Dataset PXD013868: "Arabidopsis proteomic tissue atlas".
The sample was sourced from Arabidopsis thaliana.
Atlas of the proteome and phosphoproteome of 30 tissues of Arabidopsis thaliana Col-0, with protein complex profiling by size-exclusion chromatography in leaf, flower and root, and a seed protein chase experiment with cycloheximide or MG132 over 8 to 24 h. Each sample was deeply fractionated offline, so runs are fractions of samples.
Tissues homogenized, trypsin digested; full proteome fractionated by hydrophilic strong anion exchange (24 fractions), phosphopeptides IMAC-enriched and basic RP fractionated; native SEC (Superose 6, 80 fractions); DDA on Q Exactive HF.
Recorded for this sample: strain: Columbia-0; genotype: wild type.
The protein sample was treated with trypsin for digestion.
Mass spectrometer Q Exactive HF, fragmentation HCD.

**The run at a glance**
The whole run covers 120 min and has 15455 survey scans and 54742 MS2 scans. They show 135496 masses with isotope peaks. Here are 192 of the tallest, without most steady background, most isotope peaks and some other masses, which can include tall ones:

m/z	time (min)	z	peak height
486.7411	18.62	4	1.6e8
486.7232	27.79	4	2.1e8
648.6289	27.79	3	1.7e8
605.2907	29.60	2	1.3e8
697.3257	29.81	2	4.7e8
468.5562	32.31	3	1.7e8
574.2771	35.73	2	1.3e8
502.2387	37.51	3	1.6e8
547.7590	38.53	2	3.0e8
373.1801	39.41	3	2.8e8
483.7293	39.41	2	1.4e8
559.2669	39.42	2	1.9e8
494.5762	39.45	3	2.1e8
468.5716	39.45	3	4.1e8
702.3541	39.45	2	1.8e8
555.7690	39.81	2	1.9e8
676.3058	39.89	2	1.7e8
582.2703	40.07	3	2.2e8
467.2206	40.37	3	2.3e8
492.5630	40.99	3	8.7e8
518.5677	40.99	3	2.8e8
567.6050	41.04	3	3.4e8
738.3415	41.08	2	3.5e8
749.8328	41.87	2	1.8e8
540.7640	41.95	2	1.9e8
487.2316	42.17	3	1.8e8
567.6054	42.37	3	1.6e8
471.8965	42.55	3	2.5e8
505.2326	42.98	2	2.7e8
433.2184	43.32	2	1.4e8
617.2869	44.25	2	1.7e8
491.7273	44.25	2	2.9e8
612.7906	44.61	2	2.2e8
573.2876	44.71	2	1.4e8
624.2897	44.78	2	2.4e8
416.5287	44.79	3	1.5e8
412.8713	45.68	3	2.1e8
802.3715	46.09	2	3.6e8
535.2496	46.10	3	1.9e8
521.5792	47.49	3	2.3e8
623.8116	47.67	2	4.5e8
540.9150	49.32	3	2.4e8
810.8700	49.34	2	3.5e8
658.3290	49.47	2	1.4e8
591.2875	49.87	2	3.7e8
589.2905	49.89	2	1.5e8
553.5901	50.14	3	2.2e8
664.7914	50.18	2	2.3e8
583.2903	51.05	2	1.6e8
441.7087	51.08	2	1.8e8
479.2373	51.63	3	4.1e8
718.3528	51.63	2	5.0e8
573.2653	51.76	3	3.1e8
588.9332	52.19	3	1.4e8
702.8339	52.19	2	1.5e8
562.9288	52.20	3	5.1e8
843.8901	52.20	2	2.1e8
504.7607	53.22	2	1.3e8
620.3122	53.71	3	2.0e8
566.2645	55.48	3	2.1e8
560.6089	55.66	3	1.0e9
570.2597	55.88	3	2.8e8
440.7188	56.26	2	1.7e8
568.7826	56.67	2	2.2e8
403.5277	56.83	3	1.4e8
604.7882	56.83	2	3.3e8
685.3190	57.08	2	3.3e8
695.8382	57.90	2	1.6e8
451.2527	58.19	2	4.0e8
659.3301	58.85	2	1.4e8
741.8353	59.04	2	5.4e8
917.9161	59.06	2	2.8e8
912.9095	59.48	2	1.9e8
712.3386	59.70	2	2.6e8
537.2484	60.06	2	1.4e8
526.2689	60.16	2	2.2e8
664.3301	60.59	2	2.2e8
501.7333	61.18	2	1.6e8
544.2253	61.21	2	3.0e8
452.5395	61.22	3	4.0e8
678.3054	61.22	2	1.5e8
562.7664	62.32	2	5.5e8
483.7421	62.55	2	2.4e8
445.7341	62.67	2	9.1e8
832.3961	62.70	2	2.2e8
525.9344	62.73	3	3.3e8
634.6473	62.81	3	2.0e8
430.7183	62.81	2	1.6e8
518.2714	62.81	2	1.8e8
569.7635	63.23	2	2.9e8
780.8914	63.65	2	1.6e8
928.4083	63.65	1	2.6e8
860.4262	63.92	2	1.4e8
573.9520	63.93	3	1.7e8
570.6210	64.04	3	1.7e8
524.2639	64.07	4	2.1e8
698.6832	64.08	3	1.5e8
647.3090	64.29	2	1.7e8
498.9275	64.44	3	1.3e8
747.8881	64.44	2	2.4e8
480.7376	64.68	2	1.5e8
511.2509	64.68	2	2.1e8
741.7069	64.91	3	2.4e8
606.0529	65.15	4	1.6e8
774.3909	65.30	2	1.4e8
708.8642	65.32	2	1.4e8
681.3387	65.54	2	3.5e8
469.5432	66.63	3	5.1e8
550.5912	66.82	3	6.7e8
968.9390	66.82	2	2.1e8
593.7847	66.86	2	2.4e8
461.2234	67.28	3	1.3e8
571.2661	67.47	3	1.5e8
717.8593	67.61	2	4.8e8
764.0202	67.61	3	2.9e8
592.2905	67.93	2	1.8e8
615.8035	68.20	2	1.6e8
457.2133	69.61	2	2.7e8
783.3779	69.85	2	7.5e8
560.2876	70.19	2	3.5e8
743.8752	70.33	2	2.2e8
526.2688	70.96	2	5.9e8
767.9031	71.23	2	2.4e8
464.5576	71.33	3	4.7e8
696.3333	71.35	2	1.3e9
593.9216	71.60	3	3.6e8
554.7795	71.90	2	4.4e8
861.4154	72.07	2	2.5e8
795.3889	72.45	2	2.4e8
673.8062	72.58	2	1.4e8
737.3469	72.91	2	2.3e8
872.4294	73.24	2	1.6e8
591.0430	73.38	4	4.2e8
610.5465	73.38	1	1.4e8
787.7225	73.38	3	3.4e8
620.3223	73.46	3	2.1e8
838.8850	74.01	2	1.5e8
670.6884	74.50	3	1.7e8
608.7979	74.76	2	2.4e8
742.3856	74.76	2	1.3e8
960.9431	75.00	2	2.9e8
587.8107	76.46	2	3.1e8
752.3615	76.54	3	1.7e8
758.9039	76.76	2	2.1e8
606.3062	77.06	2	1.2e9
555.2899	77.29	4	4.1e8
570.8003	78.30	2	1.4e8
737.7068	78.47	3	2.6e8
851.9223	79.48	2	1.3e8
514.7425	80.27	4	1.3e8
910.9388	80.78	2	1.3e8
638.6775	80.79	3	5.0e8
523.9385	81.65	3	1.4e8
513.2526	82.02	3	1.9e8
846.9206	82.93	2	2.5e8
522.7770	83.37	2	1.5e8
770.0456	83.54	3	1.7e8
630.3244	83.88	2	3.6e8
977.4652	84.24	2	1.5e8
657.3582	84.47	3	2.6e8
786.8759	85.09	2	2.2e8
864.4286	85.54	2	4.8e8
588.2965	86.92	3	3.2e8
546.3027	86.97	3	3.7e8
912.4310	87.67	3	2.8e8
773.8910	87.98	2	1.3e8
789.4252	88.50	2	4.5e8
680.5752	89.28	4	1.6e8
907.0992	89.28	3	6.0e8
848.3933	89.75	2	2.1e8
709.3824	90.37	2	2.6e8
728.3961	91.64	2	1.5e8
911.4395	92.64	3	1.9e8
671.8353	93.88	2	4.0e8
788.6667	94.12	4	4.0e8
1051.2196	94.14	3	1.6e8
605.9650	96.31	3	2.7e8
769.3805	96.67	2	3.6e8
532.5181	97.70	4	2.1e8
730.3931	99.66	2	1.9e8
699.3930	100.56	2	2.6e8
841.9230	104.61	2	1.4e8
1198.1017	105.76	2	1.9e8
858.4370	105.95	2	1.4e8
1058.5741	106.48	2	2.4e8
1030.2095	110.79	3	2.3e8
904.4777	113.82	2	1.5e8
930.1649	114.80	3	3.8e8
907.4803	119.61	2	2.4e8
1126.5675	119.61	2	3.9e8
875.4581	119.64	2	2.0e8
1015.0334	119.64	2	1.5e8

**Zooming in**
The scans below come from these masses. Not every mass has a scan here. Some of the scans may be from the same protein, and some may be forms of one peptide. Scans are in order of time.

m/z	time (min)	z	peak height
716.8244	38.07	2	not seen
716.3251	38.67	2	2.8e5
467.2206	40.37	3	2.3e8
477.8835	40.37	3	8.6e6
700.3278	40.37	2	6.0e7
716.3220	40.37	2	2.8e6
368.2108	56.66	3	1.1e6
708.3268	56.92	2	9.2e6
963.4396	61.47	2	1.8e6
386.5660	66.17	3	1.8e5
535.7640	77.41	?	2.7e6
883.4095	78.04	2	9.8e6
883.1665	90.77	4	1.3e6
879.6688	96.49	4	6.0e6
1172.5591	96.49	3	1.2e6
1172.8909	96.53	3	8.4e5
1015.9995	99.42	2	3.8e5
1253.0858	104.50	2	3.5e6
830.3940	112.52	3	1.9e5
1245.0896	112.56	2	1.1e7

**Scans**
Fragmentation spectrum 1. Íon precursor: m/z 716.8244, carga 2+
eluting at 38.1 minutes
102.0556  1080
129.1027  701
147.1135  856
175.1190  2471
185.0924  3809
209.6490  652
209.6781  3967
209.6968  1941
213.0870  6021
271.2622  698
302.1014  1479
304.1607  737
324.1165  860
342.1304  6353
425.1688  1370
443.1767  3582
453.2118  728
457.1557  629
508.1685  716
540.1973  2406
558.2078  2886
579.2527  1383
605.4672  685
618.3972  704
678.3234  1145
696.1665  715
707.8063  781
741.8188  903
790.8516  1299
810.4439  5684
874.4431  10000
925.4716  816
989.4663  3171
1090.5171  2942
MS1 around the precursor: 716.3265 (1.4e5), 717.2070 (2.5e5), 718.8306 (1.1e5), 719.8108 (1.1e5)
Annotation: imm E 102.0556, y1+ 175.1190, a2+ 185.0924, b2+ 213.0870, y2+ 304.1607, b3-H2O+ 324.1165, b3+ 342.1304, b4-H2O+ 425.1688, b4+ 443.1767, b5-H2O+ 540.1973, b5+ 558.2078, y4+ 579.2527, y5+ 678.3234, precursor-NH3++ 707.8063, y7-CH4SO+ 810.4439, y7+ 874.4431, y8-CH4SO+ 925.4716, y8+ 989.4663, y9+ 1090.5171
Proposed sequence: DPETDPVVQM(ox)ER with an M+1 precursor 99%
From: Probable enoyl-CoA hydratase 1, peroxisomal (ECHIA, Q6NL24)

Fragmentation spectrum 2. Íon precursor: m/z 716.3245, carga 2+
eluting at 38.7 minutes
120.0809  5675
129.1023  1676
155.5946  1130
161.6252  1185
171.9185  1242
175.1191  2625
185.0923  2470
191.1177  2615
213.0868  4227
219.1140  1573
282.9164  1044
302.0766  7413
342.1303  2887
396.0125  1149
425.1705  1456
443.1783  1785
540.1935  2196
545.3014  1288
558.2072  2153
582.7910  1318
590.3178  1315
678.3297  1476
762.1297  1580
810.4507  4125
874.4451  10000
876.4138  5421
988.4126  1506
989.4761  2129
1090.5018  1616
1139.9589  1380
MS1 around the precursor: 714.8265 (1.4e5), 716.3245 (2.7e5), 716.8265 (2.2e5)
Annotation: y1+ 175.1191, a2+ 185.0923, b2+ 213.0868, b3+ 342.1303, b4-H2O+ 425.1705, b4+ 443.1783, b5-H2O+ 540.1935, b5+ 558.2072, y5+ 678.3297, y7-CH4SO+ 810.4507, y7+ 874.4451, y8+ 989.4761
Proposed sequence: DPETDPVVQM(ox)ER 99%
From: Probable enoyl-CoA hydratase 1, peroxisomal (ECHIA, Q6NL24)

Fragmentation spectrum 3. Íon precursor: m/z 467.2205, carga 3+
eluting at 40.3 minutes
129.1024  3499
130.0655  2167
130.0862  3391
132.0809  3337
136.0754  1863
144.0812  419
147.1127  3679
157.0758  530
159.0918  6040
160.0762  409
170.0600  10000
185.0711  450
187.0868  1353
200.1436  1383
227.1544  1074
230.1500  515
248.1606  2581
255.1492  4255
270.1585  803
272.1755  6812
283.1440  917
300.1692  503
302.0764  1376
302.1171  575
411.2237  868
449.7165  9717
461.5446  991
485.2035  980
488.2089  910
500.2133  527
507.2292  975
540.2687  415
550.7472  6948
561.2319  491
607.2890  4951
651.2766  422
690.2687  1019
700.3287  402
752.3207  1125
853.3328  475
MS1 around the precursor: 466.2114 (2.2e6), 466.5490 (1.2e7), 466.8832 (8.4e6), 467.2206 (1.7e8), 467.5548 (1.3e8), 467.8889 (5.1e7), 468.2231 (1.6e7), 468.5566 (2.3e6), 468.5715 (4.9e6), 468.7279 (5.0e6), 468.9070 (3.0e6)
Annotation: y1-H2O+ 129.1024, y1-NH3+ 130.0862, imm Y 136.0754, y1+ 147.1127, imm W 159.0918, y2-H2O+ 230.1500, y2+ 248.1606, a2+ 272.1755, b2+ 300.1692, y3+ 411.2237, y7++ 449.7165, precursor-NH3+++ 461.5446, internal-SRDE 488.2089, y8++ 507.2292, y4+ 540.2687, y9++ 550.7472, y10++ 607.2890, precursor++ 700.3287
Proposed sequence: WISDSRDEYTK 99%
From: Succinate dehydrogenase [ubiquinone] iron-sulfur subunit 1, mitochondrial (SDH2-1, Q8LBZ7) (or a close relative)

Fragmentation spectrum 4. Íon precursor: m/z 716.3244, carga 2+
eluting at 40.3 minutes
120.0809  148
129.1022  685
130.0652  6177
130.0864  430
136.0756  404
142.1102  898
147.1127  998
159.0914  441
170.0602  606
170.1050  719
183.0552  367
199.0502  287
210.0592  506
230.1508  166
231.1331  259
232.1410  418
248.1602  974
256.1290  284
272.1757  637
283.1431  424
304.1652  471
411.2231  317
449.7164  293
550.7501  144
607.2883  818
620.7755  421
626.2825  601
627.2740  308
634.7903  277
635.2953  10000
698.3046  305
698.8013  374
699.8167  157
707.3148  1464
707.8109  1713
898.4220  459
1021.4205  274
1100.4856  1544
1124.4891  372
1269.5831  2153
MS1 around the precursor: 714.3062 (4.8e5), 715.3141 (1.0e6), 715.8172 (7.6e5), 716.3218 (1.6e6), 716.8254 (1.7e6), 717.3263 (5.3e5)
Against scan 3, this peptide measures about 31.99 Da heavier. Recurring here: scan 3's y1+, y2+, y3+, y7++, y9++ and y10++.
Annotation: y1-H2O+ 129.1022, y1-NH3+ 130.0864, imm Y 136.0756, y1+ 147.1127, imm W 159.0914, y2-H2O+ 230.1508, y2-NH3+ 231.1331, y2+ 248.1602, a2+ 304.1652, y3+ 411.2231, y7++ 449.7164, y9++ 550.7501, y10++ 607.2883, precursor-H2O++ 707.3148, precursor-NH3++ 707.8109, y7+ 898.4220, b8+ 1021.4205, y9+ 1100.4856
Proposed sequence: W(diox)ISDSRDEYTK 90%
From: Succinate dehydrogenase [ubiquinone] iron-sulfur subunit 1, mitochondrial (SDH2-1, Q8LBZ7) (or a close relative)

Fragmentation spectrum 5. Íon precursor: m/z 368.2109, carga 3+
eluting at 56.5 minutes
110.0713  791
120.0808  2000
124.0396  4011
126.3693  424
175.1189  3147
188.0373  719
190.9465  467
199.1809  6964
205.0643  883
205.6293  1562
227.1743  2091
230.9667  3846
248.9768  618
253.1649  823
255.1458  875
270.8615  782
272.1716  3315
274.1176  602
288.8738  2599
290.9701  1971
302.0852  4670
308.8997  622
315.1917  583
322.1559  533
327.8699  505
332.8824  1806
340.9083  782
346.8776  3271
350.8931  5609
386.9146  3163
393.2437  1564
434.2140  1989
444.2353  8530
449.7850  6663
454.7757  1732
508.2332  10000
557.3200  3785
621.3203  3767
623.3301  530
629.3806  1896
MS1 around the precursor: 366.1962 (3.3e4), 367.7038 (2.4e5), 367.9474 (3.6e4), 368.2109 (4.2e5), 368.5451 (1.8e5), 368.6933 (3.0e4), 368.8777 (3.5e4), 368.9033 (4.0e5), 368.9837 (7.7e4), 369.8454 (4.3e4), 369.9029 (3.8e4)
Annotation: imm F 120.0808, y1+ 175.1189, b2+ 205.0643, y2-NH3+ 255.1458, y2+ 272.1716, y5++ 315.1917, precursor-CH4SO+++ 346.8776, y6++ 393.2437, y7++ 449.7850, y5+ 629.3806
Proposed sequence: GM(ox)IRPFLPR 99%
From: Enoyl reductase (ER) domain-containing protein (C24_LOCUS17794, A0A5S9XRT7)

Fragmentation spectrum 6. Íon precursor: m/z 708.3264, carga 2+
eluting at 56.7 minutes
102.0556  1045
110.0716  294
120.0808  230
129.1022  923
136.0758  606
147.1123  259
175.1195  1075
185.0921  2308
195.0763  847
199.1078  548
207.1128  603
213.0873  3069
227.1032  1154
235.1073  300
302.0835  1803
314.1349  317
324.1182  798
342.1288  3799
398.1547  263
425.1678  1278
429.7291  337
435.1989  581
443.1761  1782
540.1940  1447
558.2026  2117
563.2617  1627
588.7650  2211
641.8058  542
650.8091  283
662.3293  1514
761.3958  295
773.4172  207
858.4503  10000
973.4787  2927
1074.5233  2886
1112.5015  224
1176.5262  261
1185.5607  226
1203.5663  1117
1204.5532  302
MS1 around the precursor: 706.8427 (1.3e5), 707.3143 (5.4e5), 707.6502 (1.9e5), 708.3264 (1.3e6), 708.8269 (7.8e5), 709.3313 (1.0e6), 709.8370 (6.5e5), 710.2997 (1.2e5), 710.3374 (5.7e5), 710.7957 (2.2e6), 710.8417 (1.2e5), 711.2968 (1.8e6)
Relative to scan 2, the neutral mass is about 16.00 Da lighter. Recurring here: scan 2's b2+, b3+, b4+, b5+ and y1+. Shifted by that mass: that scan's y5+ to 662.3293, y7+ to 858.4503, y8+ to 973.4787.
Annotation: imm E 102.0556, y1+ 175.1195, a2+ 185.0921, b2-H2O+ 195.0763, internal-PE-CO 199.1078, b2+ 213.0873, internal-PE 227.1032, a3+ 314.1349, b3-H2O+ 324.1182, b3+ 342.1288, b4-H2O+ 425.1678, y7++ 429.7291, y3+ 435.1989, b4+ 443.1761, b5-H2O+ 540.1940, b5+ 558.2026, y4+ 563.2617, y11-H2O++ 641.8058, y11++ 650.8091, y5+ 662.3293, y6+ 761.3958, y7+ 858.4503, y8+ 973.4787, y9+ 1074.5233, b10+ 1112.5015, y10-H2O+ 1185.5607, y10+ 1203.5663
Proposed sequence: DPETDPVVQMER 99%
From: Probable enoyl-CoA hydratase 1, peroxisomal (ECHIA, Q6NL24)

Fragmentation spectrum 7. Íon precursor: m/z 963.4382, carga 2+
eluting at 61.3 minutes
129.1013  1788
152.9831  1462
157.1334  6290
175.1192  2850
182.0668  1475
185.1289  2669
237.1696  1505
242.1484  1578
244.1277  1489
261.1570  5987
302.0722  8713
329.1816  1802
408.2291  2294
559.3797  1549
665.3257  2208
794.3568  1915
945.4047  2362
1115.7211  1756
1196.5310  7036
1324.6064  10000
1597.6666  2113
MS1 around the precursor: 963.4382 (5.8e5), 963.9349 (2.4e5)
Annotation: y1-H2O+ 129.1013, a2+ 157.1334, b2+ 185.1289, b3+ 242.1484, y2-NH3+ 244.1277, y2+ 261.1570, b4+ 329.1816, y3+ 408.2291, y5+ 665.3257, y6+ 794.3568, y10+ 1196.5310, y12+ 1324.6064, y15+ 1597.6666
Proposed sequence: AIGSGSEGADSSLQ(deam)EQFNK 90%
From: Proteasome subunit alpha type-5-A (PAE1, O81149) (or a close relative)

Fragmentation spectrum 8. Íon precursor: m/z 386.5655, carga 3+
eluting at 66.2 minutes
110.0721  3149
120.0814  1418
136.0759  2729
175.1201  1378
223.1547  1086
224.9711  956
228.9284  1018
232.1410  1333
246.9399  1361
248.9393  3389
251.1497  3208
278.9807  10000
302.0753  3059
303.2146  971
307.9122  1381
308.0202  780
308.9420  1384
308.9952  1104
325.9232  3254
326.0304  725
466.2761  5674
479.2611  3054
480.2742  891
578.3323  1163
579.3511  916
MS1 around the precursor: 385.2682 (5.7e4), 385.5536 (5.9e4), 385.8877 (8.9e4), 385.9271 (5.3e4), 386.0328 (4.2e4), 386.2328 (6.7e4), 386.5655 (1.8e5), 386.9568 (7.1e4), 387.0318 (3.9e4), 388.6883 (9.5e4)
Annotation: imm H 110.0721, imm Y 136.0759, y1+ 175.1201, a2+ 223.1547, b2+ 251.1497, y2+ 303.2146, y3+ 466.2761, b4+ 479.2611, b5+ 578.3323
Proposed sequence: HLLDVLYKR with an M+1 precursor 99%
From: Gamma-tubulin complex component 3 (GCP3, Q9FG37)

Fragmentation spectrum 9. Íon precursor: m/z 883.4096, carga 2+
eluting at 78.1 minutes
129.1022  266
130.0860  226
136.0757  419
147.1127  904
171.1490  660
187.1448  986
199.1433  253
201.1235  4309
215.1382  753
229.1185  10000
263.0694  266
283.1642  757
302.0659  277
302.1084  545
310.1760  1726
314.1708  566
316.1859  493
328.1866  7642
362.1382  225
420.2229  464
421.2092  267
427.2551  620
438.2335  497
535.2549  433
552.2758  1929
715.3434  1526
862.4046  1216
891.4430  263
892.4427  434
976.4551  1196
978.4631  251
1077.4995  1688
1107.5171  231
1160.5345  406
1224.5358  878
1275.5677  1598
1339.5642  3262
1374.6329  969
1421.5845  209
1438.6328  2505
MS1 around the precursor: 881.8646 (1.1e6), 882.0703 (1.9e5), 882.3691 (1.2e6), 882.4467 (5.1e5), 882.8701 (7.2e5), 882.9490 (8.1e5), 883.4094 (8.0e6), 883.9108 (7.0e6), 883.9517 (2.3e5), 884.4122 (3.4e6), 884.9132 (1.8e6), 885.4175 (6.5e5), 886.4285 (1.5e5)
Annotation: y1-H2O+ 129.1022, y1-NH3+ 130.0860, imm Y 136.0757, y1+ 147.1127, internal-VV-CO 171.1490, internal-VV 199.1433, a2+ 201.1235, b2+ 229.1185, internal-DM(ox) 263.0694, y2+ 310.1760, internal-VVD 314.1708, b3+ 328.1866, internal-VDM(ox) 362.1382, y3-H2O+ 420.2229, y3-NH3+ 421.2092, b4+ 427.2551, y3+ 438.2335, y4-NH3+ 535.2549, y4+ 552.2758, y5+ 715.3434, y6+ 862.4046, y7+ 976.4551, y8+ 1077.4995, y9-CH4SO+ 1160.5345, y9+ 1224.5358, y10-CH4SO+ 1275.5677, y10+ 1339.5642, y11-CH4SO+ 1374.6329, y11+ 1438.6328
Proposed sequence: DLVVDM(ox)TNFYNQYK 99%
From: Succinate dehydrogenase [ubiquinone] iron-sulfur subunit 1, mitochondrial (SDH2-1, Q8LBZ7) (or a close relative)

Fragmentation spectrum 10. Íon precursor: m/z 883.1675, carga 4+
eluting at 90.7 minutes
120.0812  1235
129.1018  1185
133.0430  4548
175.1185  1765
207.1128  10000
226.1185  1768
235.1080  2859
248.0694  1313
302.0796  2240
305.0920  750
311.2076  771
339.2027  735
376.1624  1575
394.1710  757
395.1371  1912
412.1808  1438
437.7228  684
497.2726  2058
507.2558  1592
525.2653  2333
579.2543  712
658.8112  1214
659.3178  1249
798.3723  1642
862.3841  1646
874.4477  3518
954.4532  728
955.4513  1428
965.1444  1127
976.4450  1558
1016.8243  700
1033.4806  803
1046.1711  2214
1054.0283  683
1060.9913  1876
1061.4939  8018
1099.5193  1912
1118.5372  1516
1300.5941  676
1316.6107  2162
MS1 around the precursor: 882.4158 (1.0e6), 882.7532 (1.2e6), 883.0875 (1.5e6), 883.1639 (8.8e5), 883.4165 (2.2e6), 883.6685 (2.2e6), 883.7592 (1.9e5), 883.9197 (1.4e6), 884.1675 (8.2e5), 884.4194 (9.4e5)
Annotation: imm F 120.0812, imm C(cam) 133.0430, y1+ 175.1185, a2+ 207.1128, b2+ 235.1080, internal-C(cam)SG 305.0920, b3+ 395.1371, y7++ 437.7228, y4+ 579.2543, y11++ 658.8112, y11++ isotope 659.3178, y7+ 874.4477, y28+++ 1016.8243, y11+ 1316.6107
Proposed sequence: SFC(cam)SGVDLTAAESVFKGDVKDPETDPVVQM(ox)ER 60%
From: Probable enoyl-CoA hydratase 1, peroxisomal (ECHIA, Q6NL24), if the peptide is right

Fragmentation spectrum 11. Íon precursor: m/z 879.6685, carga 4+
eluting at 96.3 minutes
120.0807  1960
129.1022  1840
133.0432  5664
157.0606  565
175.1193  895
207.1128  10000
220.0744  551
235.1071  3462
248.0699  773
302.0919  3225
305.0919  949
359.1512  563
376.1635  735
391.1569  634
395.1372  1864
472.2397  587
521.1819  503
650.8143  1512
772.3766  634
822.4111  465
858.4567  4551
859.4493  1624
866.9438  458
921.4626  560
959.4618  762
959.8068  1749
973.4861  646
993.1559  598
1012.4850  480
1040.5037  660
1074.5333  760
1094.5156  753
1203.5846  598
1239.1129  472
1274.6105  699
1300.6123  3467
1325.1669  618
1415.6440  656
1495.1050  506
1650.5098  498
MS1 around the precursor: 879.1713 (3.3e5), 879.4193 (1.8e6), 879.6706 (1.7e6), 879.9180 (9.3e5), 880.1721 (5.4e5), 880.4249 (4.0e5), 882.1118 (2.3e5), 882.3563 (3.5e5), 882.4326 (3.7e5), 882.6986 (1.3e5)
Annotation: imm F 120.0807, imm C(cam) 133.0432, y1+ 175.1193, a2+ 207.1128, internal-C(cam)S-CO 220.0744, b2+ 235.1071, internal-C(cam)S 248.0699, internal-C(cam)SG 305.0919, b3+ 395.1372, b5-H2O+ 521.1819, y11++ 650.8143, y13++ 772.3766, y7+ 858.4567, y26+++ 959.4618, y8+ 973.4861, y29+++ 1040.5037, y9+ 1074.5333, y10+ 1203.5846, y11+ 1300.6123, y12+ 1415.6440
Proposed sequence: SFC(cam)SGVDLTAAESVFKGDVKDPETDPVVQMER with an M+2 precursor 90%
From: Probable enoyl-CoA hydratase 1, peroxisomal (ECHIA, Q6NL24)

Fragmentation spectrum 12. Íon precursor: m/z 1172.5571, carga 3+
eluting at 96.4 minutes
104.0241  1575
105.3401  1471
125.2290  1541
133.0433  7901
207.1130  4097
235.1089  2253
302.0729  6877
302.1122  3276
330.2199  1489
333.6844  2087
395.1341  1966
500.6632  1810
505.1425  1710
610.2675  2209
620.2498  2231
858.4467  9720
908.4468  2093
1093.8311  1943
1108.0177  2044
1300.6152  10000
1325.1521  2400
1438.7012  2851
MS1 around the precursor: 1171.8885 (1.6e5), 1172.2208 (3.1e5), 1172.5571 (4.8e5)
Annotation: imm C(cam) 133.0433, a2+ 207.1130, b2+ 235.1089, b3+ 395.1341, b6-H2O+ 620.2498, y7+ 858.4467, y11+ 1300.6152, y26++ 1438.7012
Proposed sequence: SFC(cam)SGVDLTAAESVFKGDVKDPETDPVVQMER with an M+2 precursor 60%
From: Probable enoyl-CoA hydratase 1, peroxisomal (ECHIA, Q6NL24), if the peptide is right

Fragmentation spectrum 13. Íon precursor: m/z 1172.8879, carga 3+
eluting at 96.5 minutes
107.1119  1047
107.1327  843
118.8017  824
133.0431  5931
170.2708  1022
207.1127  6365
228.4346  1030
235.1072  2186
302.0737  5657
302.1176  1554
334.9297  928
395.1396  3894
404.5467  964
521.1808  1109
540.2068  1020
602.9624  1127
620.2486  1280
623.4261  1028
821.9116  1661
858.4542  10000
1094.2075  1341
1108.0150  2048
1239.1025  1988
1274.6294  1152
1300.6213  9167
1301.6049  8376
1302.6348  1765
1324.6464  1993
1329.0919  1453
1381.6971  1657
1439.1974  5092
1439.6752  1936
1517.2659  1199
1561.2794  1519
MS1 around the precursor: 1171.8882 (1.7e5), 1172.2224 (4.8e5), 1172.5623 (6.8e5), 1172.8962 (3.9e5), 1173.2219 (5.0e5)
Annotation: imm C(cam) 133.0431, a2+ 207.1127, b2+ 235.1072, b3+ 395.1396, b5-H2O+ 521.1808, b6-H2O+ 620.2486, y14++ 821.9116, y7+ 858.4542, y11+ 1300.6213, y24++ 1324.6464
Proposed sequence: SFC(cam)SGVDLTAAESVFKGDVKDPETDPVVQMER with an M+3 precursor 60%
From: Probable enoyl-CoA hydratase 1, peroxisomal (ECHIA, Q6NL24), if the peptide is right

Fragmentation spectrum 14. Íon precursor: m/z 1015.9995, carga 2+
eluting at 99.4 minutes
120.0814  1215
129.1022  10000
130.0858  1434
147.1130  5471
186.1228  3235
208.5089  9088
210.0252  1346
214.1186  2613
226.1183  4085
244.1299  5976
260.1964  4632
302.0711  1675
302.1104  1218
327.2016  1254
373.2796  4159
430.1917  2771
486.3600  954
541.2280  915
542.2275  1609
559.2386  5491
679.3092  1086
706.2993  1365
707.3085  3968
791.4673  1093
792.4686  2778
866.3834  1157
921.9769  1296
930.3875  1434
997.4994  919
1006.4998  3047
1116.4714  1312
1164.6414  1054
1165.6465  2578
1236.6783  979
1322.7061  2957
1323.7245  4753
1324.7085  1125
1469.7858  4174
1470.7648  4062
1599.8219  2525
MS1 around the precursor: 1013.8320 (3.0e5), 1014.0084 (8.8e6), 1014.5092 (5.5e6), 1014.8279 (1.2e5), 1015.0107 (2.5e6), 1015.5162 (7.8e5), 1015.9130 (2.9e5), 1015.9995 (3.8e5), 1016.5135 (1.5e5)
Annotation: no ion series assigned
Proposed sequence: no confident match

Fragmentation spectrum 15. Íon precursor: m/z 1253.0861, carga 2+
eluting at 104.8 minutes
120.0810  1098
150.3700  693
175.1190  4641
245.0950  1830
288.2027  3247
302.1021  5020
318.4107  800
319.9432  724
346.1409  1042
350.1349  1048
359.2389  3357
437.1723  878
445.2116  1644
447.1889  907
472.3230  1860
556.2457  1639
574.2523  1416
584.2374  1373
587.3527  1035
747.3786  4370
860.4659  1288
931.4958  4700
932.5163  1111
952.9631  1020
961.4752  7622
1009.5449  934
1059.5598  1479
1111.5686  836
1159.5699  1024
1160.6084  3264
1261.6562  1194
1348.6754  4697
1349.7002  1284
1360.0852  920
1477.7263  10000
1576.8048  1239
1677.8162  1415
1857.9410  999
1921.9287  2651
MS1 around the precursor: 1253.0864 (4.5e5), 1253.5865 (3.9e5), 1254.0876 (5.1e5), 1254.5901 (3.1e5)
Annotation: imm F 120.0810, y1+ 175.1190, internal-PM(ox) 245.0950, y2+ 288.2027, internal-PM(ox)T 346.1409, internal-YGE 350.1349, y3+ 359.2389, internal-PM(ox)TV 445.2116, internal-YGEP 447.1889, y4+ 472.3230, internal-PM(ox)TVE 574.2523, b5+ 584.2374, y5+ 587.3527, y6+ 747.3786, y7+ 860.4659, y8+ 931.4958, y17-NH3++ 952.9631, y17++ 961.4752, y9+ 1059.5598, y10+ 1160.6084, y11+ 1261.6562, y12+ 1348.6754, y13+ 1477.7263, y14+ 1576.8048, y17-CH4SO+ 1857.9410, y17+ 1921.9287
Proposed sequence: FSYGEPM(ox)TVESTTQALC(cam)DLALR 99%
From: Proteasome subunit alpha type-5-A (PAE1, O81149) (or a close relative)

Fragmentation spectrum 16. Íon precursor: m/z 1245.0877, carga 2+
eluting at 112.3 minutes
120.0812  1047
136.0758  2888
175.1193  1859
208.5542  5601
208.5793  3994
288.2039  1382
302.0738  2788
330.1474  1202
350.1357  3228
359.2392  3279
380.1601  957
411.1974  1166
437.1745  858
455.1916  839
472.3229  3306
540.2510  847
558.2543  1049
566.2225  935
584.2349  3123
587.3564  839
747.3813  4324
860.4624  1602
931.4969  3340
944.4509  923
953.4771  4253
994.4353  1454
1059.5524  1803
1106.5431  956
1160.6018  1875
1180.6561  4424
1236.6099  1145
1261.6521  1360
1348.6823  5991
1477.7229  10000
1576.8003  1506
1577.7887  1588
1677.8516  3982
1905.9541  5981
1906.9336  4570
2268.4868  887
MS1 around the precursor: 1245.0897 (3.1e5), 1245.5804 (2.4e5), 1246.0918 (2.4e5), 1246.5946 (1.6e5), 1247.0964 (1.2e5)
Compared with scan 15, the neutral mass is about 16.00 Da lighter. The peaks in common include scan 15's y7+, y8+, y9+, y10+, y11+, y12+, y13+ and y14+. Shifted by that mass, divided by the ion's charge: that scan's y17+ to 1905.9541, y17++ to 953.4771.
Annotation: imm F 120.0812, imm Y 136.0758, y1+ 175.1193, y2+ 288.2039, internal-PMT 330.1474, internal-YGE 350.1357, y3+ 359.2392, b3-H2O+ 380.1601, b4-H2O+ 437.1745, b4+ 455.1916, y4+ 472.3229, internal-PMTVE 558.2543, b5-H2O+ 566.2225, b5+ 584.2349, y5+ 587.3564, y6+ 747.3813, y7+ 860.4624, y8+ 931.4969, y17-H2O++ 944.4509, y17++ 953.4771, b9-H2O+ 994.4353, y9+ 1059.5524, y10+ 1160.6018, y11+ 1261.6521, y12+ 1348.6823, y13+ 1477.7229, y14+ 1576.8003, y15+ 1677.8516, y17+ 1905.9541
Proposed sequence: FSYGEPMTVESTTQALC(cam)DLALR 99%
From: Proteasome subunit alpha type-5-A (PAE1, O81149) (or a close relative)

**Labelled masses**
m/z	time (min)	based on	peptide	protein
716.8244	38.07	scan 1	DPETDPVVQM(ox)ER with an M+1 precursor	ECHIA
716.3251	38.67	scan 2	DPETDPVVQM(ox)ER	ECHIA
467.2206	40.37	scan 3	WISDSRDEYTK	SDH2-1 (or a close relative)
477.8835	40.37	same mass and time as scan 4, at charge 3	W(diox)ISDSRDEYTK	SDH2-1 (or a close relative)
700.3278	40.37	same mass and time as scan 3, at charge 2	WISDSRDEYTK	SDH2-1 (or a close relative)
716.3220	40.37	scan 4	W(diox)ISDSRDEYTK	SDH2-1 (or a close relative)
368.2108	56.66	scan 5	GM(ox)IRPFLPR	Enoyl reductase (ER) domain-containing protein (A0A5S9XRT7)
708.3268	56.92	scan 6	DPETDPVVQMER	ECHIA
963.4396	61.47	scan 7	AIGSGSEGADSSLQ(deam)EQFNK	PAE1 (or a close relative)
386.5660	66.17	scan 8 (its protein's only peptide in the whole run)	HLLDVLYKR with an M+1 precursor	GCP3 (rests on one peptide)
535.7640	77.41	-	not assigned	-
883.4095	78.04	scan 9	DLVVDM(ox)TNFYNQYK	SDH2-1 (or a close relative)
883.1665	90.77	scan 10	SFC(cam)SGVDLTAAESVFKGDVKDPETDPVVQM(ox)ER (uncertain)	ECHIA, if the peptide is right
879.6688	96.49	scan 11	SFC(cam)SGVDLTAAESVFKGDVKDPETDPVVQMER with an M+2 precursor	ECHIA
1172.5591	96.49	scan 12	SFC(cam)SGVDLTAAESVFKGDVKDPETDPVVQMER with an M+2 precursor (uncertain)	ECHIA, if the peptide is right
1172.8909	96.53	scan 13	SFC(cam)SGVDLTAAESVFKGDVKDPETDPVVQMER with an M+3 precursor (uncertain)	ECHIA, if the peptide is right
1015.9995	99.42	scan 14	not assigned	-
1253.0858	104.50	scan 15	FSYGEPM(ox)TVESTTQALC(cam)DLALR	PAE1 (or a close relative)
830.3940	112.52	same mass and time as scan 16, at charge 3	FSYGEPMTVESTTQALC(cam)DLALR	PAE1 (or a close relative)
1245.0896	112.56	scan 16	FSYGEPMTVESTTQALC(cam)DLALR	PAE1 (or a close relative)

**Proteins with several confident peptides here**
- Scans 1, 2, 6 and 11: 2 peptides of Probable enoyl-CoA hydratase 1, peroxisomal (ECHIA, Q6NL24). These scans cover residues 65-96 of its 265 residues. Scans 10, 12 and 13 may belong here too.
- Scans 3, 4 and 9: 2 peptides of Succinate dehydrogenase [ubiquinone] iron-sulfur subunit 1, mitochondrial (SDH2-1, Q8LBZ7). These scans cover residues 146-159 and 226-236 of its 279 residues. Each could also come from a close relative.
- Scans 7, 15 and 16: 2 peptides of Proteasome subunit alpha type-5-A (PAE1, O81149). These scans cover residues 101-122 and 167-185 of its 237 residues. Each could also come from a close relative.